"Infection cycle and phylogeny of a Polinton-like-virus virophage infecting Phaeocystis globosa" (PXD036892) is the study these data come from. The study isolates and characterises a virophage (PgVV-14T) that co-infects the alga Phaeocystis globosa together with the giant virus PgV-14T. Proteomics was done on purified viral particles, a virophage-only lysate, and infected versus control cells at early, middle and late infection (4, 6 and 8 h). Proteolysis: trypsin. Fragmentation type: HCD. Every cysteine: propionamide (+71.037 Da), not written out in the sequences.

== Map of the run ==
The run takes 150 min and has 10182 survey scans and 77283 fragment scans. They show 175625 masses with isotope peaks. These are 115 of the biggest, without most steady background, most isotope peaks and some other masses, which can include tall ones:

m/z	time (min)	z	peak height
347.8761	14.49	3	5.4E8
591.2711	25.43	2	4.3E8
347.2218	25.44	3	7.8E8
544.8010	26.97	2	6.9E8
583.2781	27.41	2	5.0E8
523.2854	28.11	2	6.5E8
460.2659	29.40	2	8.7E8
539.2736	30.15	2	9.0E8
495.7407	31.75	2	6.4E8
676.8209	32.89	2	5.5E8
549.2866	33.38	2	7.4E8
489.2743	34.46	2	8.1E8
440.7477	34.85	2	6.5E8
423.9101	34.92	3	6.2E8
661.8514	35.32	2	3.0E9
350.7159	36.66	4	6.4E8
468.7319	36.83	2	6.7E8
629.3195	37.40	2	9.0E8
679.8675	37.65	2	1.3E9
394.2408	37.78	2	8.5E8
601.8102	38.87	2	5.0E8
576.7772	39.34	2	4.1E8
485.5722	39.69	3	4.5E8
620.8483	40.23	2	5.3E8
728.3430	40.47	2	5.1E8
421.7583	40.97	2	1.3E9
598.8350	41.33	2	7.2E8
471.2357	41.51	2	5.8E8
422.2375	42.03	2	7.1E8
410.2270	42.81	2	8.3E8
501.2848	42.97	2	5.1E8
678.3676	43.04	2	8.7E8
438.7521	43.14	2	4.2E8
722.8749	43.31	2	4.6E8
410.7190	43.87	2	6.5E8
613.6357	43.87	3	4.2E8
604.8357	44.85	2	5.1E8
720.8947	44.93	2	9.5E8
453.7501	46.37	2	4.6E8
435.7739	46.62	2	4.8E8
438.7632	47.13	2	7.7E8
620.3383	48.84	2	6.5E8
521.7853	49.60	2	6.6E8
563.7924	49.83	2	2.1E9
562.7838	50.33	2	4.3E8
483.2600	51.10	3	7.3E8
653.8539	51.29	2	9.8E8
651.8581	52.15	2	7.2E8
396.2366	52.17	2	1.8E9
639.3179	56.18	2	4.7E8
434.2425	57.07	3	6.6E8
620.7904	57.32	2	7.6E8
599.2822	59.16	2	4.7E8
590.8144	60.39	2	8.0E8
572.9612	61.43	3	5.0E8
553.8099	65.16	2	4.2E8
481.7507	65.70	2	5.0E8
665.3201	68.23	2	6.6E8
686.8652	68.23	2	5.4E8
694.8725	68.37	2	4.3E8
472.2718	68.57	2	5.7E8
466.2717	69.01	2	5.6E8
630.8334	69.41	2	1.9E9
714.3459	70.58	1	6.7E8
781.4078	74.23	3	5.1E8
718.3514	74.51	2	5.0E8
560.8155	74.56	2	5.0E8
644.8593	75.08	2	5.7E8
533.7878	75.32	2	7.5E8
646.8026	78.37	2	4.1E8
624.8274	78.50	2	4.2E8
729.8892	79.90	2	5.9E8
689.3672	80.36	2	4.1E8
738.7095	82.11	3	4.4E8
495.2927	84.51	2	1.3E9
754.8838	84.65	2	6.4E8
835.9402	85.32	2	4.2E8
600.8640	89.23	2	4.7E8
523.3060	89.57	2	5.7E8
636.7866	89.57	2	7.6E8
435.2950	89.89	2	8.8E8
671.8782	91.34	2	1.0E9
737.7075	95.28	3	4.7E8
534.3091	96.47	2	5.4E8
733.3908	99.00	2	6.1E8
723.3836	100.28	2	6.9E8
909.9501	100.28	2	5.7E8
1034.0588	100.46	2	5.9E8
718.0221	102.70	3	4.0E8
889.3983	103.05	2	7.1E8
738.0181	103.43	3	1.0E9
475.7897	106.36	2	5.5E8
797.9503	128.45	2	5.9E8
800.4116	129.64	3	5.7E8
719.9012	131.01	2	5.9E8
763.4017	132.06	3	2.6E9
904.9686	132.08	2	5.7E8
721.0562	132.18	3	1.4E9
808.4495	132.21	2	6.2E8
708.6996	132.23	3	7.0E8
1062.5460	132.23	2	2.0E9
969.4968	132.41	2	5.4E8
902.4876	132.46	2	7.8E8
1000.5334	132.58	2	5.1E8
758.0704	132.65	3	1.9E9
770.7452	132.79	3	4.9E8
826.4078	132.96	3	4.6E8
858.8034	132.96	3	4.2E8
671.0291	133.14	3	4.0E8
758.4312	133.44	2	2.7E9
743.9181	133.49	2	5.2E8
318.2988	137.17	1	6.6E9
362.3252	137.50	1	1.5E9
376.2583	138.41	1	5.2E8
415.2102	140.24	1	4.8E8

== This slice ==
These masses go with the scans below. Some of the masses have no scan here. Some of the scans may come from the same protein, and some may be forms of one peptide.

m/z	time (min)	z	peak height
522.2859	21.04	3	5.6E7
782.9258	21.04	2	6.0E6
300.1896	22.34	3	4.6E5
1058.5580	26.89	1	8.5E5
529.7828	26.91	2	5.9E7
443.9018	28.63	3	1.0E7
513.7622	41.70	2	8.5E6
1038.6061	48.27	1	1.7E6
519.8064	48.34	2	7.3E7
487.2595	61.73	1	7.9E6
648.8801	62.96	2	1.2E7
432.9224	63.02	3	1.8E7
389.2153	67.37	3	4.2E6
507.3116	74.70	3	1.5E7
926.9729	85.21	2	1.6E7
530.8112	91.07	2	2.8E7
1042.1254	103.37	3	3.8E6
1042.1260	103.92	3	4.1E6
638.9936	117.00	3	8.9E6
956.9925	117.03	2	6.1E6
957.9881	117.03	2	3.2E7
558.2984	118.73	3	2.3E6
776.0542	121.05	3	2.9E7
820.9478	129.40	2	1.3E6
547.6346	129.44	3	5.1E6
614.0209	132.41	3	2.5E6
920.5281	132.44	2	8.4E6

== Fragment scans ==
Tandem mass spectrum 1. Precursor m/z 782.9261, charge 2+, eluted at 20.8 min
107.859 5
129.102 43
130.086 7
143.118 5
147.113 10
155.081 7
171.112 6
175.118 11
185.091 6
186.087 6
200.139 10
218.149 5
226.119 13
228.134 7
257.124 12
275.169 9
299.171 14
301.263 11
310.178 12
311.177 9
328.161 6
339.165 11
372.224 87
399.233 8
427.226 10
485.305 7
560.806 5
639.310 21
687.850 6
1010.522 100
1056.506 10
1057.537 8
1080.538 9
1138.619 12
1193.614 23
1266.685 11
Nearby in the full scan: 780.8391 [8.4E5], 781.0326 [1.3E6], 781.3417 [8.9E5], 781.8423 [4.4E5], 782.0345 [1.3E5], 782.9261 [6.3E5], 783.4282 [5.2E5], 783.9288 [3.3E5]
Peaks accounted for: 147.113 -> y1 | 218.149 -> y2 | 275.169 -> y3 | 372.224 -> y4 | 485.305 -> y5 | 1010.522 -> y11 | 1138.619 -> y12 | 1266.685 -> y14 | 171.112 -> b2 | 299.171 -> b3 | 427.226 -> b5 | 1080.538 -> b12 | 1193.614 -> b13 | 129.102 -> y1-H2O | 130.086 -> y1-NH3 | 200.139 -> y2-H2O | 560.806 -> y12-H2O 2+ | 339.165 -> b4-NH3 | 143.118 -> a2 | 399.233 -> a5 | 155.081 -> internal PG | 186.087 -> internal QG | 226.119 -> internal PGA | 257.124 -> internal AQG | 328.161 -> internal AQGA
Peptide: VAQGAKPGEGGQLPGAK
Assignment confidence: firm, 99%
Source protein: glutamate synthase (ferredoxin) (PANT1444_LOCUS3187, A0A7S0E4C7, Phaeocystis antarctica)

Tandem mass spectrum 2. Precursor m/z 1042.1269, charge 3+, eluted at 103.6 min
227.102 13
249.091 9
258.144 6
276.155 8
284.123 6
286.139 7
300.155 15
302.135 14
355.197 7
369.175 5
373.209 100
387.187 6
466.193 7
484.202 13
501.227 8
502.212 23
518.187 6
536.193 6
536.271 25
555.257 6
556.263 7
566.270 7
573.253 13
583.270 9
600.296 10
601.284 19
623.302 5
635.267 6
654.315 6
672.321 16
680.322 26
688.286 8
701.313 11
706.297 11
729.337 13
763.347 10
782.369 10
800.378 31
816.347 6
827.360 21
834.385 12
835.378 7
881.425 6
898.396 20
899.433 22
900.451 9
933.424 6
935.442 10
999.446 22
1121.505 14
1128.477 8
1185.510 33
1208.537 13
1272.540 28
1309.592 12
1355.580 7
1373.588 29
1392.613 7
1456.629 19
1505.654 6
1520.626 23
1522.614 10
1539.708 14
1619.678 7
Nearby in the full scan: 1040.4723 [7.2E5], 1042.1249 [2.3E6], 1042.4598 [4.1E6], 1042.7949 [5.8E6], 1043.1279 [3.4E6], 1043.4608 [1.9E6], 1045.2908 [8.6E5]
Peaks accounted for: 276.155 -> y2 | 373.209 -> y3 | 536.271 -> y4 | 827.360 -> y7 | 898.396 -> y8 | 999.446 -> y9 | 1128.477 -> y10 | 1185.510 -> y11 | 1272.540 -> y12 | 1373.588 -> y13 | 1520.626 -> y14 | 1619.678 -> y15 | 300.155 -> b3 | 387.187 -> b4 | 502.212 -> b5 | 601.284 -> b6 | 672.321 -> b7 | 729.337 -> b8 | 800.378 -> b9 | 258.144 -> y2-H2O | 355.197 -> y3-H2O | 1355.580 -> y13-H2O | 1456.629 -> y14-CH4SO | 369.175 -> b4-H2O | 484.202 -> b5-H2O | 583.270 -> b6-H2O | 654.315 -> b7-H2O | 782.369 -> b9-H2O | 881.425 -> b10-H2O | 227.102 -> internal PE | 249.091 -> internal M(+15.99)T | 284.123 -> internal VSD-H2O | 286.139 -> internal DVA | 302.135 -> internal VSD
Peptide: AEVSDVAGAVFDGTDAVM(+15.99)TSGETAM(+31.99)GAYPEK
Assignment confidence: good, 85%
Source protein: Pyruvate kinase (PANT1444_LOCUS11186, A0A7S0ENP3, Phaeocystis antarctica)

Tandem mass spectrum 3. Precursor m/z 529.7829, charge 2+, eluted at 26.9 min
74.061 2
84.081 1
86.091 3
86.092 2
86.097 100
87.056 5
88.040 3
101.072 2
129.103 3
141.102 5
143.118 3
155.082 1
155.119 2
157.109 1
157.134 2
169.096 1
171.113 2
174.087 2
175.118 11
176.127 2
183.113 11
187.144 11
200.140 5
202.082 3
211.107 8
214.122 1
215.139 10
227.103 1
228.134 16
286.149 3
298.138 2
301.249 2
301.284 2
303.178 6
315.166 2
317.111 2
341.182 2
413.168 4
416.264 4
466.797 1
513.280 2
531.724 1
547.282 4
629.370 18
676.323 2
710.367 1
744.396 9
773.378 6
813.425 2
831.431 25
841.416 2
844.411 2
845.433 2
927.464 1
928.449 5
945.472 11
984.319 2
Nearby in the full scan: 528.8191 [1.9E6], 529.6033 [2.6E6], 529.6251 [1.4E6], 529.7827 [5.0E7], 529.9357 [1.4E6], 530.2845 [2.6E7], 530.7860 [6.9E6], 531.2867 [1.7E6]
Peaks accounted for: 175.118 -> y1 | 303.178 -> y2 | 416.264 -> y3 | 629.370 -> y5 | 744.396 -> y6 | 831.431 -> y7 | 945.472 -> y8 | 228.134 -> b2 | 315.166 -> b3 | 157.109 -> y1-H2O | 286.149 -> y2-NH3 | 513.280 -> y4-NH3 | 813.425 -> y7-H2O | 927.464 -> y8-H2O | 928.449 -> y8-NH3 | 211.107 -> b2-NH3 | 298.138 -> b3-NH3 | 413.168 -> b4-NH3 | 200.140 -> a2 | 174.087 -> internal NS-CO | 202.082 -> internal NS | 317.111 -> internal NSD | 86.097 -> L/I immonium | 87.056 -> N immonium | 88.040 -> D immonium | 101.072 -> Q immonium
Peptide: INSDVNIQR
Assignment confidence: firm, 99%
Source protein: glutamate synthase (ferredoxin) (PANT1444_LOCUS3187, A0A7S0E4C7, Phaeocystis antarctica)

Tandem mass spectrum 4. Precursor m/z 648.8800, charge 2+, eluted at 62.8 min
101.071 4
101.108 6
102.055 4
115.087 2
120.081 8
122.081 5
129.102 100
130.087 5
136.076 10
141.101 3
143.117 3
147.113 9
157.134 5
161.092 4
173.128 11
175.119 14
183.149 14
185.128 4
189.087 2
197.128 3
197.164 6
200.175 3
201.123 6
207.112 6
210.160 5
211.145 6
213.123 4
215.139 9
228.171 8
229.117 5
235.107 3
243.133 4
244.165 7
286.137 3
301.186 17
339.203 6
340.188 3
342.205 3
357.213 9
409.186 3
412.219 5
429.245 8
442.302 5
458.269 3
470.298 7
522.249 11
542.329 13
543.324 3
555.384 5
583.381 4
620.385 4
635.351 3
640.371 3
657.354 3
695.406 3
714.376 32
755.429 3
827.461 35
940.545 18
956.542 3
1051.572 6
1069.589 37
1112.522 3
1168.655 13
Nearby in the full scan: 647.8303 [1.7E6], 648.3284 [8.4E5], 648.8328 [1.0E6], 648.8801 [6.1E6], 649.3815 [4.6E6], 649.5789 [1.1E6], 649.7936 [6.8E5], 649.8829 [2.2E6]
Peaks accounted for: 147.113 -> y1 | 244.165 -> y2 | 301.186 -> y3 | 429.245 -> y4 | 542.329 -> y5 | 657.354 -> y6 | 714.376 -> y7 | 827.461 -> y8 | 940.545 -> y9 | 1069.589 -> y10 | 1168.655 -> y11 | 228.171 -> b2 | 357.213 -> b3 | 470.298 -> b4 | 583.381 -> b5 | 755.429 -> b7 | 129.102 -> y1-H2O | 130.087 -> y1-NH3 | 412.219 -> y4-NH3 | 1051.572 -> y10-H2O | 210.160 -> b2-H2O | 211.145 -> b2-NH3 | 339.203 -> b3-H2O | 340.188 -> b3-NH3 | 101.108 -> a1 | 200.175 -> a2 | 442.302 -> a4 | 555.384 -> a5 | 640.371 -> precursor-NH3 2+ | 201.123 -> internal VE-CO | 215.139 -> internal EI-CO | 229.117 -> internal VE | 243.133 -> internal EI | 342.205 -> internal VEI | 101.071 -> Q immonium | 102.055 -> E immonium
Peptide: KVEILGDIQGPK
Assignment confidence: firm, 99%
Source protein: Pyruvate kinase (PANT1444_LOCUS11186, A0A7S0ENP3, Phaeocystis antarctica)

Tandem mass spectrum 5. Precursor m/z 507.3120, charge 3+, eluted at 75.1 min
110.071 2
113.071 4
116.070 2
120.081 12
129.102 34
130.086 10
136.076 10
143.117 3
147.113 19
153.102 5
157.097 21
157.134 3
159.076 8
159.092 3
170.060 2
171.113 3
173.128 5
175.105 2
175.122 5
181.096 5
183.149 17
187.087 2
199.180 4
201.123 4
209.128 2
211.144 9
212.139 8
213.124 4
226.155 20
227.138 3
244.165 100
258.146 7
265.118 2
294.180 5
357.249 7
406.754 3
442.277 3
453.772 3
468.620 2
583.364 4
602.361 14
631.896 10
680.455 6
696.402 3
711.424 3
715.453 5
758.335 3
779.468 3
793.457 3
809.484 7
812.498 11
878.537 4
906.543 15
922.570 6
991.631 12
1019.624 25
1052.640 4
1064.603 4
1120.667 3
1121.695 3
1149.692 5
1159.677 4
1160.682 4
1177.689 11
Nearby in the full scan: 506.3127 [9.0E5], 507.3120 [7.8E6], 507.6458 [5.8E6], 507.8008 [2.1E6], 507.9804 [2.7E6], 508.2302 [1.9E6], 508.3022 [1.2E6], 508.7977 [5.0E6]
Peaks accounted for: 147.113 -> y1 | 244.165 -> y2 | 357.249 -> y3 | 1052.640 -> y9 | 583.364 -> y10 2+ | 631.896 -> y11 2+ | 157.097 -> b2 | 258.146 -> b3 | 130.086 -> y1-NH3 | 226.155 -> y2-H2O | 227.138 -> y2-NH3 | 129.102 -> a2 | 159.076 -> internal GT | 183.149 -> internal PL-CO | 211.144 -> internal PL
Peptide: VGTPLAERP(+15.99)LIIPK
Assignment confidence: fair, 65%
Source protein: Pyruvate kinase (PANT1444_LOCUS11186, A0A7S0ENP3, Phaeocystis antarctica), if the peptide is right

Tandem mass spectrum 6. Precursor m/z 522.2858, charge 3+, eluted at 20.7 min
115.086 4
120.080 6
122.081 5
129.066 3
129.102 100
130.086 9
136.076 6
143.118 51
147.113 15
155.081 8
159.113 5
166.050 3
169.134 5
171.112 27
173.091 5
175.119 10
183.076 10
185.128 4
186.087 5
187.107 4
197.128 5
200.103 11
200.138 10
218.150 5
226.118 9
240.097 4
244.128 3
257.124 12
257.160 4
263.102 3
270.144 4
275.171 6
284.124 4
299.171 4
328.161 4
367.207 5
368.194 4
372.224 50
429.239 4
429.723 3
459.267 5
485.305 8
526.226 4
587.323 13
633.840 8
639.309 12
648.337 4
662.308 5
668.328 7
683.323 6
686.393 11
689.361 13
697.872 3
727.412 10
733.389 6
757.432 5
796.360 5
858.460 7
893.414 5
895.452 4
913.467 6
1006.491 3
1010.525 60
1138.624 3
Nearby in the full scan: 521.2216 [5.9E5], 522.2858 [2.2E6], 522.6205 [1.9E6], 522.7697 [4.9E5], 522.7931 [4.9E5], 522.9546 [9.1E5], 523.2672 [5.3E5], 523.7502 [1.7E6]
The same neutral mass as scan 1, in a different charge state and at about the same time. The peaks in common include that scan's b3, y1, y2, y3, y4, y5, y11 and y12.
Peaks accounted for: 147.113 -> y1 | 218.150 -> y2 | 275.171 -> y3 | 372.224 -> y4 | 485.305 -> y5 | 727.412 -> y8 | 913.467 -> y10 | 1010.525 -> y11 | 1138.624 -> y12 | 633.840 -> y14 2+ | 697.872 -> y15 2+ | 733.389 -> y16 2+ | 171.112 -> b2 | 299.171 -> b3 | 129.102 -> y1-H2O | 130.086 -> y1-NH3 | 200.138 -> y2-H2O | 257.160 -> y3-H2O | 689.361 -> y15-NH3 2+ | 143.118 -> a2 | 129.066 -> internal GA | 155.081 -> internal PG | 186.087 -> internal QG | 200.103 -> internal AQ | 226.118 -> internal PGA | 257.124 -> internal AQG | 284.124 -> internal PGE | 328.161 -> internal AQGA | 526.226 -> internal PGEGGQ
Peptide: VAQGAKPGEGGQLPGAK
Assignment confidence: firm, 99%
Source protein: glutamate synthase (ferredoxin) (PANT1444_LOCUS3187, A0A7S0E4C7, Phaeocystis antarctica)

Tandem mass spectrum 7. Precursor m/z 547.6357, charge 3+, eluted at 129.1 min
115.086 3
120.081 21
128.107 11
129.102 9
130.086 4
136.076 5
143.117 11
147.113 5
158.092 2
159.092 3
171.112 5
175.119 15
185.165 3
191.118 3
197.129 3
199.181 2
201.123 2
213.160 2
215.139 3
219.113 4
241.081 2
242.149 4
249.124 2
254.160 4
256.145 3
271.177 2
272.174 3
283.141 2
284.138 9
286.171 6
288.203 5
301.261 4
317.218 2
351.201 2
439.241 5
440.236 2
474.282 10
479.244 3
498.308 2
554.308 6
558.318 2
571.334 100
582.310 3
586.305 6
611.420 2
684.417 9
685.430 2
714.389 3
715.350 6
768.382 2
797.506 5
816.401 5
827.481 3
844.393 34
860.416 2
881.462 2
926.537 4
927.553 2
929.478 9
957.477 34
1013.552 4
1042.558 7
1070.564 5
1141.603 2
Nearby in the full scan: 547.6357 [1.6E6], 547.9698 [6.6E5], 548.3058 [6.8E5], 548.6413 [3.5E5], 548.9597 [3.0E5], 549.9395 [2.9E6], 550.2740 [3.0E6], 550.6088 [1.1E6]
Peaks accounted for: 175.119 -> y1 | 288.203 -> y2 | 474.282 -> y3 | 571.334 -> y4 | 286.171 -> y4 2+ | 684.417 -> y5 | 797.506 -> y6 | 926.537 -> y7 | 254.160 -> b2 | 439.241 -> b4 | 586.305 -> b5 | 715.350 -> b6 | 844.393 -> b7 | 957.477 -> b8 | 479.244 -> b8 2+ | 1070.564 -> b9 | 158.092 -> y1-NH3 | 271.177 -> y2-NH3 | 554.308 -> y4-NH3 | 816.401 -> a7 | 929.478 -> a8 | 256.145 -> internal PW-CO | 283.141 -> internal PGQ | 284.138 -> internal PW | 120.081 -> F immonium | 159.092 -> W immonium
Peptide: RPGQFEELIPWIR
Assignment confidence: firm, 99%
Source protein: Pyruvate kinase (PANT1444_LOCUS11186, A0A7S0ENP3, Phaeocystis antarctica)

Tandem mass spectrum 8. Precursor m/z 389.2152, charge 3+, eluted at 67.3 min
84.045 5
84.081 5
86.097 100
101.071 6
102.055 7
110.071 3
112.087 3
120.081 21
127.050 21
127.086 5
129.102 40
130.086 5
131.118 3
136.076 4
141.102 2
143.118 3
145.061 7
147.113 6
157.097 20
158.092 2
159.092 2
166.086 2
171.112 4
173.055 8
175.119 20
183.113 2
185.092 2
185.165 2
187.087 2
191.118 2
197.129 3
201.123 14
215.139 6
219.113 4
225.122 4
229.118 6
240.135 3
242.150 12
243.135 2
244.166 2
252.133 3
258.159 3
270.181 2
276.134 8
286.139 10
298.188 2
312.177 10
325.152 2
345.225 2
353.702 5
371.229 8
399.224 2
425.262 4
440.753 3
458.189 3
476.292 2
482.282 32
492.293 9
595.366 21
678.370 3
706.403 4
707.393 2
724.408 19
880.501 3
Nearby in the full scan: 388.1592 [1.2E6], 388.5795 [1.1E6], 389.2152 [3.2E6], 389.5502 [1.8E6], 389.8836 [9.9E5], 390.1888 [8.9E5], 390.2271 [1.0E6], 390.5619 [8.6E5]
Peaks accounted for: 175.119 -> y1 | 312.177 -> y2 | 425.262 -> y3 | 482.282 -> y4 | 595.366 -> y5 | 298.188 -> y5 2+ | 724.408 -> y6 | 880.501 -> y8 | 440.753 -> y8 2+ | 173.055 -> b2 | 286.139 -> b3 | 158.092 -> y1-NH3 | 706.403 -> y6-H2O | 353.702 -> y6-H2O 2+ | 325.152 -> b4-H2O | 145.061 -> a2 | 129.102 -> internal GV-CO | 143.118 -> internal LG-CO | 157.097 -> internal GV | 171.112 -> internal LG | 201.123 -> internal DL-CO | 215.139 -> internal EL-CO | 225.122 -> internal EL-H2O | 229.118 -> internal DL | 243.135 -> internal EL | 270.181 -> internal LGV | 399.224 -> internal LGVE | 84.045 -> E-H2O immonium | 86.097 -> L/I immonium | 102.055 -> E immonium | 110.071 -> H immonium | 112.087 -> R-NH3 immonium
Peptide: GDLGVELGLHR
Assignment confidence: firm, 99%
Source protein: Pyruvate kinase (PANT1444_LOCUS11186, A0A7S0ENP3, Phaeocystis antarctica)

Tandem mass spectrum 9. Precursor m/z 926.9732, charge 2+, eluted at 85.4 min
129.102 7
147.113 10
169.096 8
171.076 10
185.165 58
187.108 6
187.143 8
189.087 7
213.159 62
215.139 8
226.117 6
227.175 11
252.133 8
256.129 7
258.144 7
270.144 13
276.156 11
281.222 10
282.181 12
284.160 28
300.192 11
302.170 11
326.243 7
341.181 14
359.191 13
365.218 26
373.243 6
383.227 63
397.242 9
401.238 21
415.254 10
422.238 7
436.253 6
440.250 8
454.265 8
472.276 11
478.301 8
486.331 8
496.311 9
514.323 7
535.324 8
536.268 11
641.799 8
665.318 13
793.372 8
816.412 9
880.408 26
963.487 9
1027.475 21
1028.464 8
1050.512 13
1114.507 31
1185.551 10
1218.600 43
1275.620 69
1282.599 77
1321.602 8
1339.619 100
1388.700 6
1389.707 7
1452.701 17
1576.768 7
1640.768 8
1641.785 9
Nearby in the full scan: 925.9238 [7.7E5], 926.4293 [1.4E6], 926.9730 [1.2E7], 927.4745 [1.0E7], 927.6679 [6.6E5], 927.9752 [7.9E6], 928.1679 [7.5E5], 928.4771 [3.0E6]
Peaks accounted for: 147.113 -> y1 | 276.156 -> y2 | 536.268 -> y4 | 665.318 -> y5 | 793.372 -> y6 | 880.408 -> y7 | 1027.475 -> y8 | 1114.507 -> y9 | 1185.551 -> y10 | 1282.599 -> y11 | 641.799 -> y11 2+ | 1339.619 -> y12 | 1452.701 -> y13 | 1640.768 -> y15 | 213.159 -> b2 | 300.192 -> b3 | 401.238 -> b4 | 514.323 -> b5 | 129.102 -> y1-H2O | 258.144 -> y2-H2O | 472.276 -> y4-CH4SO | 816.412 -> y7-CH4SO | 1050.512 -> y9-CH4SO | 1218.600 -> y11-CH4SO | 1275.620 -> y12-CH4SO | 1321.602 -> y12-H2O | 1388.700 -> y13-CH4SO | 282.181 -> b3-H2O | 383.227 -> b4-H2O | 496.311 -> b5-H2O | 185.165 -> a2 | 373.243 -> a4 | 486.331 -> a5 | 169.096 -> internal PA | 171.076 -> internal ST-H2O | 187.108 -> internal VS | 187.143 -> internal TL-CO | 189.087 -> internal ST | 215.139 -> internal TL | 226.117 -> internal GPA | 256.129 -> internal PAS | 284.160 -> internal STL-H2O | 302.170 -> internal STL | 359.191 -> internal STLG | 1389.707 -> y13-CH4SO M+1 | 1641.785 -> y15 M+1
Peptide: IVSTLGPASFSQEM(+15.99)IEK
Assignment confidence: firm, 99%
Source protein: Pyruvate kinase (PANT1444_LOCUS11186, A0A7S0ENP3, Phaeocystis antarctica)

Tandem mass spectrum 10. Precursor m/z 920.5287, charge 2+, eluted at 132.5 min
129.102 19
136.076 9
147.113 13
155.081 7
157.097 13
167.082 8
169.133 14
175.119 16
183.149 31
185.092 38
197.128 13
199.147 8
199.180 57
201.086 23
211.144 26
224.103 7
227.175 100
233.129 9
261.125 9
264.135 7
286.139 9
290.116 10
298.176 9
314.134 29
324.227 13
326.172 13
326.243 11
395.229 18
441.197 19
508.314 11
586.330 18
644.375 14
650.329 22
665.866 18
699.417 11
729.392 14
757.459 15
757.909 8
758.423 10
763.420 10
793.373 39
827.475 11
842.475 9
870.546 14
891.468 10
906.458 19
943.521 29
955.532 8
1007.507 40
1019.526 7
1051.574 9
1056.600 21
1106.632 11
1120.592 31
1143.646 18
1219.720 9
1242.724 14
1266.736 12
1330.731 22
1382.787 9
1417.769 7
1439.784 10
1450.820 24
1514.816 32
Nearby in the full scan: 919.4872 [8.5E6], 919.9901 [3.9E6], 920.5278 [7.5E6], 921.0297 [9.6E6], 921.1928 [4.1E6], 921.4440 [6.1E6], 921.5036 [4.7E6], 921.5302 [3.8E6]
Peaks accounted for: 147.113 -> y1 | 793.373 -> y7 | 906.458 -> y8 | 1007.507 -> y9 | 1120.592 -> y10 | 1330.731 -> y12 | 665.866 -> y12 2+ | 1417.769 -> y13 | 1514.816 -> y14 | 757.909 -> y14 2+ | 227.175 -> b2 | 326.243 -> b3 | 129.102 -> y1-H2O | 1266.736 -> y12-CH4SO | 1450.820 -> y14-CH4SO | 199.180 -> a2 | 298.176 -> internal SPI | 324.227 -> internal PIL | 395.229 -> internal PSPI | 508.314 -> internal PSPIL
Peptide: LLVPSPILTLGEM(+15.99)EALK
Assignment confidence: firm, 99%
Source protein: glutamate synthase (ferredoxin) (PANT1444_LOCUS3187, A0A7S0E4C7, Phaeocystis antarctica)

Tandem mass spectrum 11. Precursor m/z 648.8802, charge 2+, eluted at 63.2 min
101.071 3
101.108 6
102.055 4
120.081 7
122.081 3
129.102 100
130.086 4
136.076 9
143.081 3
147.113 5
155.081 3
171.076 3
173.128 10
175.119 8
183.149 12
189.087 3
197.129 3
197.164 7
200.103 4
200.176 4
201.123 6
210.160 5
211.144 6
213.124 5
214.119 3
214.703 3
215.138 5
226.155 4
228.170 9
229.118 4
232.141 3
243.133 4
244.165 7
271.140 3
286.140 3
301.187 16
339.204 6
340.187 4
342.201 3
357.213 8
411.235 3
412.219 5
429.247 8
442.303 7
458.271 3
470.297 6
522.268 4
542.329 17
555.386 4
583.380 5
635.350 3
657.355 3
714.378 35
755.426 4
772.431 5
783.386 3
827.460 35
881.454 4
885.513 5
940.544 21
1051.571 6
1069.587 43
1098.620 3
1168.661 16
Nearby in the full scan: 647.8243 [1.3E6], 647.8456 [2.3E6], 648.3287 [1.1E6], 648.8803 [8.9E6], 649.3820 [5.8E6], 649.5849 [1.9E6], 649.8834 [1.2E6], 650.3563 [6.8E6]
Same precursor as scan 4 and at about the same time. Shared peaks include that scan's y4, y5, y6, y7, y8, y9, y10 and y11.
Peaks accounted for: 147.113 -> y1 | 244.165 -> y2 | 301.187 -> y3 | 429.247 -> y4 | 542.329 -> y5 | 657.355 -> y6 | 714.378 -> y7 | 827.460 -> y8 | 940.544 -> y9 | 1069.587 -> y10 | 1168.661 -> y11 | 228.170 -> b2 | 357.213 -> b3 | 470.297 -> b4 | 583.380 -> b5 | 755.426 -> b7 | 129.102 -> y1-H2O | 130.086 -> y1-NH3 | 226.155 -> y2-H2O | 411.235 -> y4-H2O | 412.219 -> y4-NH3 | 1051.571 -> y10-H2O | 210.160 -> b2-H2O | 211.144 -> b2-NH3 | 339.204 -> b3-H2O | 340.187 -> b3-NH3 | 101.108 -> a1 | 200.176 -> a2 | 442.303 -> a4 | 555.386 -> a5 | 155.081 -> internal GP | 201.123 -> internal VE-CO | 215.138 -> internal EI-CO | 229.118 -> internal VE | 243.133 -> internal EI | 286.140 -> internal LGD | 342.201 -> internal VEI | 101.071 -> Q immonium | 102.055 -> E immonium
Peptide: KVEILGDIQGPK
Assignment confidence: firm, 99%
Source protein: Pyruvate kinase (PANT1444_LOCUS11186, A0A7S0ENP3, Phaeocystis antarctica)

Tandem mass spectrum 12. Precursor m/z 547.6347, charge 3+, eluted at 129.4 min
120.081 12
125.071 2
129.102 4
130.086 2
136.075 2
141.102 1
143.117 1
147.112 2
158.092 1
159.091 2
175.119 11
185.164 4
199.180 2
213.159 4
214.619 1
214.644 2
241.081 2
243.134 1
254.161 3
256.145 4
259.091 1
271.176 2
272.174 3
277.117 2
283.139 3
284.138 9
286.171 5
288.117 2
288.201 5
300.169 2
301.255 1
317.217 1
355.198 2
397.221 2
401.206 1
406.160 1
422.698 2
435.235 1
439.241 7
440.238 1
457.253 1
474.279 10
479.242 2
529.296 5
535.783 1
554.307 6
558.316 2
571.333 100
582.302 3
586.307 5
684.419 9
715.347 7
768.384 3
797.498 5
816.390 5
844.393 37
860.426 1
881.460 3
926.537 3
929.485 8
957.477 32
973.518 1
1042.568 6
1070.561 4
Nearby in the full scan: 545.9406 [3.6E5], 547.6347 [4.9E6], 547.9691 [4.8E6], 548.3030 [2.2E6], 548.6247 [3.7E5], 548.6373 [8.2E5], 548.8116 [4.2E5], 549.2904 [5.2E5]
The same precursor as scan 7 and at about the same time. The peaks in common include scan 7's y1, y2, y3, y4, y4 2+, y5, y6 and y7.
Peaks accounted for: 175.119 -> y1 | 288.201 -> y2 | 474.279 -> y3 | 571.333 -> y4 | 286.171 -> y4 2+ | 684.419 -> y5 | 797.498 -> y6 | 926.537 -> y7 | 254.161 -> b2 | 439.241 -> b4 | 586.307 -> b5 | 715.347 -> b6 | 844.393 -> b7 | 422.698 -> b7 2+ | 957.477 -> b8 | 479.242 -> b8 2+ | 1070.561 -> b9 | 535.783 -> b9 2+ | 158.092 -> y1-NH3 | 271.176 -> y2-NH3 | 457.253 -> y3-NH3 | 554.307 -> y4-NH3 | 558.316 -> a5 | 929.485 -> a8 | 1042.568 -> a9 | 241.081 -> internal EE-H2O | 243.134 -> internal EL | 256.145 -> internal PW-CO | 259.091 -> internal EE | 272.174 -> internal WI-CO | 277.117 -> internal FE | 283.139 -> internal PGQ | 284.138 -> internal PW | 300.169 -> internal WI | 397.221 -> internal IPW | 406.160 -> internal FEE | 120.081 -> F immonium | 159.091 -> W immonium
Peptide: RPGQFEELIPWIR
Assignment confidence: firm, 99%
Source protein: Pyruvate kinase (PANT1444_LOCUS11186, A0A7S0ENP3, Phaeocystis antarctica)

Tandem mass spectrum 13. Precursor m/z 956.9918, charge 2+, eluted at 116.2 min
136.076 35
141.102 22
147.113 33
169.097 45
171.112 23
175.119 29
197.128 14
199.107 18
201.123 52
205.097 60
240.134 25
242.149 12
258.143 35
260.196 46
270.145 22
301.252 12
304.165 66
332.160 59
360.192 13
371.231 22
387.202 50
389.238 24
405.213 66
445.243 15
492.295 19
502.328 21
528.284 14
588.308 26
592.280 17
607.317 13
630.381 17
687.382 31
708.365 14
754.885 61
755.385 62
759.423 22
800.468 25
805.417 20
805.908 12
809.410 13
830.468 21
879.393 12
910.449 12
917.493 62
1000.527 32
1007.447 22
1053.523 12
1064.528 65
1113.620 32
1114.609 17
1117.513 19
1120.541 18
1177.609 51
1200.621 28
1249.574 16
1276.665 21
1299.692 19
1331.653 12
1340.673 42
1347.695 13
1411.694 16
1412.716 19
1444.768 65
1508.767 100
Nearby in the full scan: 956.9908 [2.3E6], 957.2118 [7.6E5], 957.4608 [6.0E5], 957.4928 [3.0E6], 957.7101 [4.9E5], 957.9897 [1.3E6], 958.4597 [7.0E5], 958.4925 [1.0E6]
Peaks accounted for: 147.113 -> y1 | 260.196 -> y2 | 389.238 -> y3 | 630.381 -> y5 | 759.423 -> y6 | 830.468 -> y7 | 917.493 -> y8 | 1064.528 -> y9 | 1177.609 -> y10 | 1340.673 -> y11 | 1508.767 -> y13 | 754.885 -> y13 2+ | 805.417 -> y14 2+ | 205.097 -> b2 | 304.165 -> b3 | 405.213 -> b4 | 371.231 -> y3-H2O | 1000.527 -> y9-CH4SO | 1113.620 -> y10-CH4SO | 1444.768 -> y13-CH4SO | 387.202 -> b4-H2O | 141.102 -> internal PA-CO | 169.097 -> internal PA | 171.112 -> internal TP-CO | 199.107 -> internal TP | 201.123 -> internal VT | 240.134 -> internal GVT-H2O | 242.149 -> internal QI | 258.143 -> internal GVT | 270.145 -> internal TPA | 332.160 -> internal PAY | 445.243 -> internal PAYL | 592.280 -> internal PAYLM(+15.99) | 136.076 -> Y immonium | 755.385 -> y13 2+ M+1
Peptide: FGVTPAYLM(+15.99)SAEQIEIK
Assignment confidence: firm, 99%
Source protein: glutamate synthase (ferredoxin) (PANT1444_LOCUS3187, A0A7S0E4C7, Phaeocystis antarctica)

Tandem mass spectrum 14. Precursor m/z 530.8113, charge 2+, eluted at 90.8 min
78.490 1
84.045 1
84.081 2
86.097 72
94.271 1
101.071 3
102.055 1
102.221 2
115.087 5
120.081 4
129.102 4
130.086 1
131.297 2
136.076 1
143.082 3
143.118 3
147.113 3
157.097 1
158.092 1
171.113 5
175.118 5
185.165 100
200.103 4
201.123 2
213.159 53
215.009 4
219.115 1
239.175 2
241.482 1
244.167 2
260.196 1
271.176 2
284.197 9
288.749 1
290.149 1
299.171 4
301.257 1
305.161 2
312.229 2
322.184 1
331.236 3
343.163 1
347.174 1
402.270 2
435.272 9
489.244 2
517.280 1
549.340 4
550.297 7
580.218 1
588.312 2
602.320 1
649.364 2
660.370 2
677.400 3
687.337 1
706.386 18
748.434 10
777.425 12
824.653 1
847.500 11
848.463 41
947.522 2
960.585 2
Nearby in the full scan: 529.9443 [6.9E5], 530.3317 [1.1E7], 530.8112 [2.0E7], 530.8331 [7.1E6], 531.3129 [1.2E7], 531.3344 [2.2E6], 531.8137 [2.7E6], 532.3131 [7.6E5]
Peaks accounted for: 175.118 -> y1 | 322.184 -> y2 | 435.272 -> y3 | 550.297 -> y4 | 649.364 -> y5 | 706.386 -> y6 | 777.425 -> y7 | 848.463 -> y8 | 947.522 -> y9 | 213.159 -> b2 | 284.197 -> b3 | 158.092 -> y1-NH3 | 305.161 -> y2-NH3 | 185.165 -> a2 | 115.087 -> internal AA-CO | 129.102 -> internal GV-CO | 143.082 -> internal AA | 143.118 -> internal VA-CO | 157.097 -> internal GV | 171.113 -> internal VA | 200.103 -> internal AAG | 299.171 -> internal VAAG | 343.163 -> internal AGVD | 86.097 -> L/I immonium | 120.081 -> F immonium
Peptide: LVAAGVDIFR
Assignment confidence: firm, 99%
Source protein: Pyruvate kinase (PANT1444_LOCUS11186, A0A7S0ENP3, Phaeocystis antarctica)

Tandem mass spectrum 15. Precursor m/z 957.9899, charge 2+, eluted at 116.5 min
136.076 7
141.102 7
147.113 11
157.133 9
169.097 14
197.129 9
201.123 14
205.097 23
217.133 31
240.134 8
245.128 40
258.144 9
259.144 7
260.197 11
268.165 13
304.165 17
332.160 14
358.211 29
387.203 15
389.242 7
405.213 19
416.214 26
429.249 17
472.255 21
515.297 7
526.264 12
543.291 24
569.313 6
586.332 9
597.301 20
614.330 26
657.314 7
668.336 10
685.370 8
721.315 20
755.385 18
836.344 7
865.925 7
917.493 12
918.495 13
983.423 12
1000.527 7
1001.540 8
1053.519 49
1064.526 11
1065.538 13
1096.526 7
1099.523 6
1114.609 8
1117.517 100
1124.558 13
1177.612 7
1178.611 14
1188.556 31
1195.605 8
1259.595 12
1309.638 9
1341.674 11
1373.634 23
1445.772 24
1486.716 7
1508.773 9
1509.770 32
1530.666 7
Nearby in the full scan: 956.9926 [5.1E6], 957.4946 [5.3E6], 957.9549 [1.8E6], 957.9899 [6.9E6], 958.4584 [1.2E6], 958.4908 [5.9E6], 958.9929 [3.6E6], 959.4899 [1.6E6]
Peaks accounted for: 147.113 -> y1 | 260.197 -> y2 | 389.242 -> y3 | 917.493 -> y8 | 1064.526 -> y9 | 1177.612 -> y10 | 1508.773 -> y13 | 205.097 -> b2 | 304.165 -> b3 | 405.213 -> b4 | 1000.527 -> y9-CH4SO | 387.203 -> b4-H2O | 136.076 -> Y immonium | 918.495 -> y8 M+1 | 1065.538 -> y9 M+1 | 1178.611 -> y10 M+1 | 1509.770 -> y13 M+1
Peptide: FGVTPAYLM(+15.99)SAEQIEIK via the M+2 peak
Assignment confidence: good, 90%
Source protein: glutamate synthase (ferredoxin) (PANT1444_LOCUS3187, A0A7S0E4C7, Phaeocystis antarctica)

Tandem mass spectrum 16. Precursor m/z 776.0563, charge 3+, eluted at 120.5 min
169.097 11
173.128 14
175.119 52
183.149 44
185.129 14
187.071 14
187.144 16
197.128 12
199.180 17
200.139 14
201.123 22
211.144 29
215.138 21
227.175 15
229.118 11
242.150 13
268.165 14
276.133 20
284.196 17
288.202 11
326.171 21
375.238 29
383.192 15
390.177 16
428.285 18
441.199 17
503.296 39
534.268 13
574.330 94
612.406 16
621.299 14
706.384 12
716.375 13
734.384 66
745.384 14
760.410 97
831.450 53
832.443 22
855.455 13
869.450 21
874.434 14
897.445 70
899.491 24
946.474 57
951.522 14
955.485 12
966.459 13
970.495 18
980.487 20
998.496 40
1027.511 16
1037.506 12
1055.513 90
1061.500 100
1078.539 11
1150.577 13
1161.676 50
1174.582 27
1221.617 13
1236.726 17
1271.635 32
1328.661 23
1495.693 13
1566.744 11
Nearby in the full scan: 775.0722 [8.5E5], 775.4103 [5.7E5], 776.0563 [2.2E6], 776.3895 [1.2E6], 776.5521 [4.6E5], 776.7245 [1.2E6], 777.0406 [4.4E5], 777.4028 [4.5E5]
Peaks accounted for: nothing assigned
Peptide: no confident match

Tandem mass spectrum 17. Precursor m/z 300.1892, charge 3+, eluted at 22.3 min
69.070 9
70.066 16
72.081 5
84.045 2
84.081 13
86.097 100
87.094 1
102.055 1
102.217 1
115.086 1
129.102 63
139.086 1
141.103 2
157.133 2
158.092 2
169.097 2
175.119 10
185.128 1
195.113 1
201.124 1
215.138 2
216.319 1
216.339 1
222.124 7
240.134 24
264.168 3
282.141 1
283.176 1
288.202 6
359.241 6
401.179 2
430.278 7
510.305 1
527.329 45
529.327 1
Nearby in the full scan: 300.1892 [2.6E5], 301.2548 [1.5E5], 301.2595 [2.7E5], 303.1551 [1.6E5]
Peaks accounted for: 175.119 -> y1 | 288.202 -> y2 | 359.241 -> y3 | 430.278 -> y4 | 527.329 -> y5 | 264.168 -> y5 2+ | 158.092 -> y1-NH3 | 510.305 -> y5-NH3 | 215.138 -> a2 | 141.103 -> internal PA-CO | 157.133 -> internal AL-CO | 169.097 -> internal PA | 185.128 -> internal AL | 240.134 -> internal PAA | 70.066 -> P immonium | 84.045 -> E-H2O immonium | 84.081 -> K-NH3 immonium | 86.097 -> L/I immonium | 102.055 -> E immonium
Peptide: IEKPAALR via the M+1 peak
Assignment confidence: firm, 99%
Source protein: Pyruvate kinase (PANT1444_LOCUS11186, A0A7S0ENP3, Phaeocystis antarctica)

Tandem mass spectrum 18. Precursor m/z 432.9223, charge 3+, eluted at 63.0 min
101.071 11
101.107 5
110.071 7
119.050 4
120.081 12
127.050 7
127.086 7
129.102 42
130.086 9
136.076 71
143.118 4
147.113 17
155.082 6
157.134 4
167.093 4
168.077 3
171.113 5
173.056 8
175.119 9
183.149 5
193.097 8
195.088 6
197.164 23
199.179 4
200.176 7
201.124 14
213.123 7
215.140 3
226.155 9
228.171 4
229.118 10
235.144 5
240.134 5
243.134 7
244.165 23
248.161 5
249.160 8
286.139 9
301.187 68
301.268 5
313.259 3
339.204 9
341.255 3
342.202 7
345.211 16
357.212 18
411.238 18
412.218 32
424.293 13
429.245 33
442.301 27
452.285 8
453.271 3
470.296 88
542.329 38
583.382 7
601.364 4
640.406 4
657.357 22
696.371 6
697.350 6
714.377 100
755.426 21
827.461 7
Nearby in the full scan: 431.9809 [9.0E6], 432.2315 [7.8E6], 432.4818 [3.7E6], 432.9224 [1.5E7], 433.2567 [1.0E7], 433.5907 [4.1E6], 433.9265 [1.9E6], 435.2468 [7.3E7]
Same neutral mass as scan 4, in a different charge state and at about the same time. Recurring here: that scan's y1, y2, y3, y4, y5, y6, y7 and y8.
Peaks accounted for: 147.113 -> y1 | 244.165 -> y2 | 301.187 -> y3 | 429.245 -> y4 | 542.329 -> y5 | 657.357 -> y6 | 714.377 -> y7 | 827.461 -> y8 | 228.171 -> b2 | 357.212 -> b3 | 470.296 -> b4 | 583.382 -> b5 | 640.406 -> b6 | 755.426 -> b7 | 129.102 -> y1-H2O | 130.086 -> y1-NH3 | 226.155 -> y2-H2O | 412.218 -> y4-NH3 | 696.371 -> y7-H2O | 697.350 -> y7-NH3 | 339.204 -> b3-H2O | 452.285 -> b4-H2O | 453.271 -> b4-NH3 | 101.107 -> a1 | 200.176 -> a2 | 442.301 -> a4 | 127.086 -> internal GP-CO | 143.118 -> internal LG-CO | 155.082 -> internal GP | 171.113 -> internal LG | 173.056 -> internal GD | 201.124 -> internal VE-CO | 215.140 -> internal EI-CO | 229.118 -> internal VE | 243.134 -> internal EI | 286.139 -> internal LGD | 342.202 -> internal VEI | 101.071 -> Q immonium
Peptide: KVEILGDIQGPK
Assignment confidence: firm, 99%
Source protein: Pyruvate kinase (PANT1444_LOCUS11186, A0A7S0ENP3, Phaeocystis antarctica)

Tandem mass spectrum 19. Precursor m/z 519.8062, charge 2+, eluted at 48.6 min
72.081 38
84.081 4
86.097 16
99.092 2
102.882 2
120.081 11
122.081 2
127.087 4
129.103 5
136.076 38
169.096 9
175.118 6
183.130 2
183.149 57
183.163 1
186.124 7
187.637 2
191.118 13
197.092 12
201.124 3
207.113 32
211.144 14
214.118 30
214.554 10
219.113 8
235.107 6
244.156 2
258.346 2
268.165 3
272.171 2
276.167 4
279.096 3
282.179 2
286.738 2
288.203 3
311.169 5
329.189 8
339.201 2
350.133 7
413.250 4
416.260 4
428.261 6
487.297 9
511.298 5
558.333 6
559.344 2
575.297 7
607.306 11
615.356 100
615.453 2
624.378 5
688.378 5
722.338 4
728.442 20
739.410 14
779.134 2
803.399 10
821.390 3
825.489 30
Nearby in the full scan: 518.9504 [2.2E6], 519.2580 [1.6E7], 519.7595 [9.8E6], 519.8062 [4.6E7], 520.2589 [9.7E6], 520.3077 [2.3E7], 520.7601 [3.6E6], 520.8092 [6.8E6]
Peaks accounted for: 175.118 -> y1 | 288.203 -> y2 | 416.260 -> y3 | 487.297 -> y4 | 558.333 -> y5 | 615.356 -> y6 | 728.442 -> y7 | 825.489 -> y8 | 413.250 -> y8 2+ | 214.118 -> b2 | 311.169 -> b3 | 197.092 -> b2-NH3 | 186.124 -> a2 | 183.149 -> internal PL-CO | 211.144 -> internal PL | 268.165 -> internal PLG | 339.201 -> internal PLGA | 72.081 -> V immonium | 86.097 -> L/I immonium
Peptide: VNPLGAAQLR
Assignment confidence: firm, 99%
Source protein: glutamate synthase (ferredoxin) (PANT1444_LOCUS3187, A0A7S0E4C7, Phaeocystis antarctica)

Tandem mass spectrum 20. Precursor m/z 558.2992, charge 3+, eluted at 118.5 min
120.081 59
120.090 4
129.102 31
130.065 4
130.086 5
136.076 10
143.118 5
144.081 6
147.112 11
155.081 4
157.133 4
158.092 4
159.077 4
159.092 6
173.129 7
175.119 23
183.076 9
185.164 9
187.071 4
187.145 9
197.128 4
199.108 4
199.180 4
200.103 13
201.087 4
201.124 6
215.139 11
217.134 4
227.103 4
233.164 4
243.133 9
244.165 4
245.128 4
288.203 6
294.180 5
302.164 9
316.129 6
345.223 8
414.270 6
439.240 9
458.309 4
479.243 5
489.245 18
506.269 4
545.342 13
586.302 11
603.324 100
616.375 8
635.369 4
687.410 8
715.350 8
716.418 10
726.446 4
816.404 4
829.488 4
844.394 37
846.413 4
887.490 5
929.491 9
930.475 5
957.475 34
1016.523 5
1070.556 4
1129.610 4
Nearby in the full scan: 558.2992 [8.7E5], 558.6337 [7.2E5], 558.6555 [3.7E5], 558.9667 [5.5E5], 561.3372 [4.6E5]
Compared with scan 7, the neutral mass is about 31.99 Da heavier. Recurring here: scan 7's b5, b6, b7, b8, b8 2+, b9, y1 and y2. Moved by the same mass, divided by the ion's charge: scan 7's y3 to 506.269, y4 to 603.324, y4 2+ to 302.164, y5 to 716.418, y6 to 829.488.
Peaks accounted for: 175.119 -> y1 | 288.203 -> y2 | 506.269 -> y3 | 603.324 -> y4 | 302.164 -> y4 2+ | 716.418 -> y5 | 829.488 -> y6 | 439.240 -> b4 | 586.302 -> b5 | 715.350 -> b6 | 844.394 -> b7 | 957.475 -> b8 | 479.243 -> b8 2+ | 1070.556 -> b9 | 158.092 -> y1-NH3 | 489.245 -> y3-NH3 | 245.128 -> y3-NH3 2+ | 816.404 -> a7 | 155.081 -> internal PG | 215.139 -> internal EL-CO | 243.133 -> internal EL | 316.129 -> internal PW(+31.99) | 120.081 -> F immonium | 159.092 -> W immonium
Peptide: RPGQFEELIPW(+31.99)IR
Assignment confidence: good, 90%
Source protein: Pyruvate kinase (PANT1444_LOCUS11186, A0A7S0ENP3, Phaeocystis antarctica)

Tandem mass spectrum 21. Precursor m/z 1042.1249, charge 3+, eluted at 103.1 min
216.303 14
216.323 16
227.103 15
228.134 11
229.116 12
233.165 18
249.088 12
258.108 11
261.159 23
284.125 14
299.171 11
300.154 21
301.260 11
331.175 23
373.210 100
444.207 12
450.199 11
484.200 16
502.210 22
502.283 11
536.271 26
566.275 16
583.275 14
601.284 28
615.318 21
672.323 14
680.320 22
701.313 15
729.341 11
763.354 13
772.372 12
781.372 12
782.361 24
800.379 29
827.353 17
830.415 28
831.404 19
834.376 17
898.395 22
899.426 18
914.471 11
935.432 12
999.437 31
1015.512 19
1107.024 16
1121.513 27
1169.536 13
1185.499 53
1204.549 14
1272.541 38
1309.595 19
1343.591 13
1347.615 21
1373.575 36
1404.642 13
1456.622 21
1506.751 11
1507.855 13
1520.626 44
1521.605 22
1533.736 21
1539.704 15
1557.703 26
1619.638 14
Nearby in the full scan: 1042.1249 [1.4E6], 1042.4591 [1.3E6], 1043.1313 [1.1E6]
The same precursor as scan 2. The peaks in common include that scan's y4, y7, y8, y9, y11, y12, y13 and y14.
Peaks accounted for: 373.210 -> y3 | 536.271 -> y4 | 827.353 -> y7 | 898.395 -> y8 | 999.437 -> y9 | 1185.499 -> y11 | 1272.541 -> y12 | 1373.575 -> y13 | 1520.626 -> y14 | 300.154 -> b3 | 502.210 -> b5 | 601.284 -> b6 | 672.323 -> b7 | 729.341 -> b8 | 800.379 -> b9 | 1456.622 -> y14-CH4SO | 484.200 -> b5-H2O | 583.275 -> b6-H2O | 782.361 -> b9-H2O | 227.103 -> internal PE | 228.134 -> internal VAG | 229.116 -> internal EV | 249.088 -> internal M(+15.99)T | 299.171 -> internal VAGA
Peptide: AEVSDVAGAVFDGTDAVM(+15.99)TSGETAM(+31.99)GAYPEK
Assignment confidence: good, 85%
Source protein: Pyruvate kinase (PANT1444_LOCUS11186, A0A7S0ENP3, Phaeocystis antarctica)

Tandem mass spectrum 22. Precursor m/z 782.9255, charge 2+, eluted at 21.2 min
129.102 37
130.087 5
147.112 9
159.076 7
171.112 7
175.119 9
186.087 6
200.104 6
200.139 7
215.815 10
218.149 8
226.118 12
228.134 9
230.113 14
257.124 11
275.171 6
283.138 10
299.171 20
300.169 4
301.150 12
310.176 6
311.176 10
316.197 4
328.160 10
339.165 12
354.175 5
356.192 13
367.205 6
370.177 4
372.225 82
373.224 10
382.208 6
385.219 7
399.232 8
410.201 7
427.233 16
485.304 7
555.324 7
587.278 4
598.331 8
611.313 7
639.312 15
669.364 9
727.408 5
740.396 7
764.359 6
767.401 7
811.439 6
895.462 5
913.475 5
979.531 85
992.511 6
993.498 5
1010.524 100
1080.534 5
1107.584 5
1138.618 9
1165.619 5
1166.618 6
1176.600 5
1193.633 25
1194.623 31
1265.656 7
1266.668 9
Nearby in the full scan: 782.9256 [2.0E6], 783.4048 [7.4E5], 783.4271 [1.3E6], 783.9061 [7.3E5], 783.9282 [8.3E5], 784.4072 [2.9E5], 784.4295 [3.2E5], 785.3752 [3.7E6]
The same neutral mass as scan 6, in a different charge state and at about the same time. Shared peaks include that scan's y2, y3, y4, y5, y8, y10, y11 and y12.
Peaks accounted for: 147.112 -> y1 | 218.149 -> y2 | 275.171 -> y3 | 372.225 -> y4 | 485.304 -> y5 | 727.408 -> y8 | 913.475 -> y10 | 1010.524 -> y11 | 1138.618 -> y12 | 1266.668 -> y14 | 171.112 -> b2 | 299.171 -> b3 | 356.192 -> b4 | 427.233 -> b5 | 555.324 -> b6 | 895.462 -> b10 | 1080.534 -> b12 | 1193.633 -> b13 | 129.102 -> y1-H2O | 130.087 -> y1-NH3 | 200.139 -> y2-H2O | 992.511 -> y11-H2O | 993.498 -> y11-NH3 | 339.165 -> b4-NH3 | 410.201 -> b5-NH3 | 1176.600 -> b13-NH3 | 399.232 -> a5 | 186.087 -> internal QG | 200.104 -> internal AQ | 226.118 -> internal PGA | 257.124 -> internal AQG | 328.160 -> internal AQGA | 385.219 -> internal QGAK
Peptide: VAQGAKPGEGGQLPGAK
Assignment confidence: firm, 99%
Source protein: glutamate synthase (ferredoxin) (PANT1444_LOCUS3187, A0A7S0E4C7, Phaeocystis antarctica)

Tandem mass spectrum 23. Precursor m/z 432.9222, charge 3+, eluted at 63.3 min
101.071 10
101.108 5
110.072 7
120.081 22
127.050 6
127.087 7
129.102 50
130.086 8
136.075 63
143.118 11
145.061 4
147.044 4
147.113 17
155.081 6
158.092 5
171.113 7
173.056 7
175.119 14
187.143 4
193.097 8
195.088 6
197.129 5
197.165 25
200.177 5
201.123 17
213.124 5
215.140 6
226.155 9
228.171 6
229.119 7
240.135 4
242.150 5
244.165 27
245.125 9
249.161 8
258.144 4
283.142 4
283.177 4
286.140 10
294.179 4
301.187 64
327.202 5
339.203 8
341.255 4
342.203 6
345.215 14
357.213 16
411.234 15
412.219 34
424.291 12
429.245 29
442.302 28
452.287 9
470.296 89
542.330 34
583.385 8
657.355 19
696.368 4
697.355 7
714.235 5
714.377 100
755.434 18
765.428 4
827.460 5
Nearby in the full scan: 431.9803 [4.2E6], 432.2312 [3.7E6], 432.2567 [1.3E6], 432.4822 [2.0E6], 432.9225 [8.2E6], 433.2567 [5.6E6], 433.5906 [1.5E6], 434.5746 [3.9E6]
The same precursor as scan 18 and at about the same time. Shared peaks include that scan's y1, y2, y3, y4, y5, y6, y7 and y8.
Peaks accounted for: 147.113 -> y1 | 244.165 -> y2 | 301.187 -> y3 | 429.245 -> y4 | 542.330 -> y5 | 657.355 -> y6 | 714.377 -> y7 | 827.460 -> y8 | 228.171 -> b2 | 357.213 -> b3 | 470.296 -> b4 | 583.385 -> b5 | 755.434 -> b7 | 129.102 -> y1-H2O | 130.086 -> y1-NH3 | 226.155 -> y2-H2O | 283.177 -> y3-H2O | 411.234 -> y4-H2O | 412.219 -> y4-NH3 | 696.368 -> y7-H2O | 697.355 -> y7-NH3 | 339.203 -> b3-H2O | 452.287 -> b4-H2O | 101.108 -> a1 | 200.177 -> a2 | 442.302 -> a4 | 127.087 -> internal GP-CO | 143.118 -> internal LG-CO | 145.061 -> internal GD-CO | 155.081 -> internal GP | 171.113 -> internal LG | 173.056 -> internal GD | 201.123 -> internal VE-CO | 229.119 -> internal VE | 242.150 -> internal IQ | 283.142 -> internal QGP | 286.140 -> internal LGD | 342.203 -> internal VEI | 101.071 -> Q immonium
Peptide: KVEILGDIQGPK
Assignment confidence: firm, 99%
Source protein: Pyruvate kinase (PANT1444_LOCUS11186, A0A7S0ENP3, Phaeocystis antarctica)

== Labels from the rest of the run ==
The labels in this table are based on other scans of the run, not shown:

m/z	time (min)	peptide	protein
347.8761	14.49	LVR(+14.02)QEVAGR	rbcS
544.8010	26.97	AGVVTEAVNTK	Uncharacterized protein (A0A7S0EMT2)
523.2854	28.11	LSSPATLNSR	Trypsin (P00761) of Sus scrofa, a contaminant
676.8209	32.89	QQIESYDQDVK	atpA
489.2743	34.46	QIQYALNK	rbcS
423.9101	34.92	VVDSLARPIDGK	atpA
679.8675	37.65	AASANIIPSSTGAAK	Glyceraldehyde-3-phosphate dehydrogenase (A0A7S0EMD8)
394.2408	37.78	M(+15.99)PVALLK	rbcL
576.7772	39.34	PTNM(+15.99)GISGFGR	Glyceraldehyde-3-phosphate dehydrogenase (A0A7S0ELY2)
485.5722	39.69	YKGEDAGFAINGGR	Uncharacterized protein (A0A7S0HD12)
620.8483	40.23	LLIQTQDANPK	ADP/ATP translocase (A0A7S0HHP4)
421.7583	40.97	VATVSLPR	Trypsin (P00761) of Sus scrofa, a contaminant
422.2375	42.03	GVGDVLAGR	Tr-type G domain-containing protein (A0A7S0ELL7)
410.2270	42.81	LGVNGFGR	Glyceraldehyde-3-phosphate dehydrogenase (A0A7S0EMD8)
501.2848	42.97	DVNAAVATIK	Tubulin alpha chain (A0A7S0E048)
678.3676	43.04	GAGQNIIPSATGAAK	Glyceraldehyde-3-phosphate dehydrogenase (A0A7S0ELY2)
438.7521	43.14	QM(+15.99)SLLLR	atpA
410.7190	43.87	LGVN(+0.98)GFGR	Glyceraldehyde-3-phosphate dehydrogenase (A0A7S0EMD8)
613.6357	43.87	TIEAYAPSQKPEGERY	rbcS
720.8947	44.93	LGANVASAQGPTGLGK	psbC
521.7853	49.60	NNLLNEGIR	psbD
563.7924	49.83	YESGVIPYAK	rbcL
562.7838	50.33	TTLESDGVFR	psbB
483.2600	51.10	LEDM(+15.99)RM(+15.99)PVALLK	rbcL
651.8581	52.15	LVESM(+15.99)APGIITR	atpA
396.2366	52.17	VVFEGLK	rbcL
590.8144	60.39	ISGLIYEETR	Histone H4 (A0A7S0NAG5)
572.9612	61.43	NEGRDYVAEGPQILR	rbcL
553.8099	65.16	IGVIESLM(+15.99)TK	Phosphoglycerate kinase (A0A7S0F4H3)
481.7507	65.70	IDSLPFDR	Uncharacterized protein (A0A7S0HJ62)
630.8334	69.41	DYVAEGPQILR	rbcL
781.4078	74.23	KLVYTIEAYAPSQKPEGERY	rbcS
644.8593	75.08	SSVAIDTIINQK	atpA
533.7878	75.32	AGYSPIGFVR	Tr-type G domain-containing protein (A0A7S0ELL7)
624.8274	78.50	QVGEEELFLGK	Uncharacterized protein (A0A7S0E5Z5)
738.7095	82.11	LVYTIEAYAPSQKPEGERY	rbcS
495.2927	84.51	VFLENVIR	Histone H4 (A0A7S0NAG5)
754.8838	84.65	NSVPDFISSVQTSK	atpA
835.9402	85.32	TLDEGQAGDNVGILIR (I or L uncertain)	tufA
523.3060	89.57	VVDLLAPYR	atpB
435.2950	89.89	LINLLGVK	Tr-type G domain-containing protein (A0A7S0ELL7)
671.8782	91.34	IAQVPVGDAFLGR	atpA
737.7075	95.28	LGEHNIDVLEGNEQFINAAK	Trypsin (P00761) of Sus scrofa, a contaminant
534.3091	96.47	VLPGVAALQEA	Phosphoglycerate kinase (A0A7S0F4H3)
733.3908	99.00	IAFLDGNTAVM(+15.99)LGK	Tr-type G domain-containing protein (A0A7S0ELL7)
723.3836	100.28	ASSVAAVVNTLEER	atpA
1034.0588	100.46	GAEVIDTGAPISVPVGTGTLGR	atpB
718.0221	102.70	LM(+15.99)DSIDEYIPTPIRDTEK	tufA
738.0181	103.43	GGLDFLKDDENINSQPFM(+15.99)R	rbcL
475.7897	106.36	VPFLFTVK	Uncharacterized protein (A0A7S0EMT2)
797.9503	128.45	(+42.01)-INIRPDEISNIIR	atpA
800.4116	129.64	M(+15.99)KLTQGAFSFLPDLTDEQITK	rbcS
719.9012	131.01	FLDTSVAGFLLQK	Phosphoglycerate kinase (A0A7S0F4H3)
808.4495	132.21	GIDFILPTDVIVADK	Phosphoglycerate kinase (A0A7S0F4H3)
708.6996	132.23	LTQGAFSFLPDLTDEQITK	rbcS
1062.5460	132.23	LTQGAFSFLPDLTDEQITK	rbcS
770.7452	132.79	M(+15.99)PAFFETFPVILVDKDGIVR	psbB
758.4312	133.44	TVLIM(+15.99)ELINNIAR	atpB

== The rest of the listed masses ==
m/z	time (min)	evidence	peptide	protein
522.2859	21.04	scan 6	VAQGAKPGEGGQLPGAK	glutamate synthase (ferredoxin) (A0A7S0E4C7)
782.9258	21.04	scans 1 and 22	VAQGAKPGEGGQLPGAK	glutamate synthase (ferredoxin) (A0A7S0E4C7)
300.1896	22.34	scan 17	IEKPAALR via the M+1 peak	Pyruvate kinase (A0A7S0ENP3)
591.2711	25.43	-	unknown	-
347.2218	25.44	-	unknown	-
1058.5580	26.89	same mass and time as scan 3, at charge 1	INSDVNIQR	glutamate synthase (ferredoxin) (A0A7S0E4C7)
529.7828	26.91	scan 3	INSDVNIQR	glutamate synthase (ferredoxin) (A0A7S0E4C7)
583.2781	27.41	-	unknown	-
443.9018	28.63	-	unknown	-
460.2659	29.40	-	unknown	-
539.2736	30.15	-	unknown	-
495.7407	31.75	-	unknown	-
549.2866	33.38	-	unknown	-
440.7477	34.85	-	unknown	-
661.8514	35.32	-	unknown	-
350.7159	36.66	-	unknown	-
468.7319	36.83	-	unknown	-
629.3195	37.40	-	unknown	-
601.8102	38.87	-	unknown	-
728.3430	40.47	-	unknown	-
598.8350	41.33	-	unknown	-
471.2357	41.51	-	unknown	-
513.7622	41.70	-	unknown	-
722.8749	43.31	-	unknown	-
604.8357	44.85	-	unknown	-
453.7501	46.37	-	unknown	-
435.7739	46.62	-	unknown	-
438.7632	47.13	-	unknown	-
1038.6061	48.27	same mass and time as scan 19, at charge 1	VNPLGAAQLR	glutamate synthase (ferredoxin) (A0A7S0E4C7)
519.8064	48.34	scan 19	VNPLGAAQLR	glutamate synthase (ferredoxin) (A0A7S0E4C7)
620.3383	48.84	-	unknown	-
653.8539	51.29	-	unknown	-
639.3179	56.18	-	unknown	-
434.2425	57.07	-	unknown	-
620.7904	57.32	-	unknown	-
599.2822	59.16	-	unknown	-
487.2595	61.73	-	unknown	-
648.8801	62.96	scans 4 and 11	KVEILGDIQGPK	Pyruvate kinase (A0A7S0ENP3)
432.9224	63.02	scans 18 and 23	KVEILGDIQGPK	Pyruvate kinase (A0A7S0ENP3)
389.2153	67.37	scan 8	GDLGVELGLHR	Pyruvate kinase (A0A7S0ENP3)
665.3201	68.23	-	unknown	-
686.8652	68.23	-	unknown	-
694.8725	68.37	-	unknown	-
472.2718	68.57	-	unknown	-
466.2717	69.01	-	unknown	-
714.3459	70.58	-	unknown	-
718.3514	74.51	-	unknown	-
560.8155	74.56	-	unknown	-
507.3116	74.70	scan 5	VGTPLAERP(+15.99)LIIPK (uncertain)	Pyruvate kinase (A0A7S0ENP3), if the peptide is right
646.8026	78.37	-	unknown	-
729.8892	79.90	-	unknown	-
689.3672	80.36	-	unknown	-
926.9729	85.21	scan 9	IVSTLGPASFSQEM(+15.99)IEK	Pyruvate kinase (A0A7S0ENP3)
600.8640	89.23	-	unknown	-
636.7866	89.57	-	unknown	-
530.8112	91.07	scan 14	LVAAGVDIFR	Pyruvate kinase (A0A7S0ENP3)
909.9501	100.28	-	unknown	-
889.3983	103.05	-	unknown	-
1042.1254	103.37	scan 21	AEVSDVAGAVFDGTDAVM(+15.99)TSGETAM(+31.99)GAYPEK	Pyruvate kinase (A0A7S0ENP3)
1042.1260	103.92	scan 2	AEVSDVAGAVFDGTDAVM(+15.99)TSGETAM(+31.99)GAYPEK	Pyruvate kinase (A0A7S0ENP3)
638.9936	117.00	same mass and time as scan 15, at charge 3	FGVTPAYLM(+15.99)SAEQIEIK via the M+2 peak	glutamate synthase (ferredoxin) (A0A7S0E4C7)
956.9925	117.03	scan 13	FGVTPAYLM(+15.99)SAEQIEIK	glutamate synthase (ferredoxin) (A0A7S0E4C7)
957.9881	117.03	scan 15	FGVTPAYLM(+15.99)SAEQIEIK via the M+2 peak	glutamate synthase (ferredoxin) (A0A7S0E4C7)
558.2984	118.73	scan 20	RPGQFEELIPW(+31.99)IR	Pyruvate kinase (A0A7S0ENP3)
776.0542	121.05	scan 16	unknown	-
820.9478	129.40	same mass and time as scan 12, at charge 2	RPGQFEELIPWIR	Pyruvate kinase (A0A7S0ENP3)
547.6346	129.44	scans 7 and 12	RPGQFEELIPWIR	Pyruvate kinase (A0A7S0ENP3)
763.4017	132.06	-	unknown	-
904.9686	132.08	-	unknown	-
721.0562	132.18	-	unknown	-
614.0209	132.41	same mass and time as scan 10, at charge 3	LLVPSPILTLGEM(+15.99)EALK	glutamate synthase (ferredoxin) (A0A7S0E4C7)
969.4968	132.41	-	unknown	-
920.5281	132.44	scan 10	LLVPSPILTLGEM(+15.99)EALK	glutamate synthase (ferredoxin) (A0A7S0E4C7)
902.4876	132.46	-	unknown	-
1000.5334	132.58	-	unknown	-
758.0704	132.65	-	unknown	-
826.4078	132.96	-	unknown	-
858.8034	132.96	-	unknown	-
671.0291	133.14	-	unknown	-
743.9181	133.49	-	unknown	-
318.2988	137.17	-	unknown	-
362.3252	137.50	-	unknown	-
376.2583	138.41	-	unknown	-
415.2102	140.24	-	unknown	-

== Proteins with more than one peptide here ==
- Scans 1, 3, 6, 10, 13, 15, 19 and 22: 5 peptides of glutamate synthase (ferredoxin) (PANT1444_LOCUS3187, A0A7S0E4C7, Phaeocystis antarctica). These scans cover residues 359-375, 734-767 and 1260-1278 of its 1290 residues.
- Scans 2, 4, 7, 8, 9, 11, 12, 14, 17, 18, 20, 21 and 23: 7 peptides of Pyruvate kinase (PANT1444_LOCUS11186, A0A7S0ENP3, Phaeocystis antarctica). These scans cover residues 89-115, 122-134, 143-154, 318-325, 342-352 and 390-420 of its 443 residues. Scan 5 may belong here too.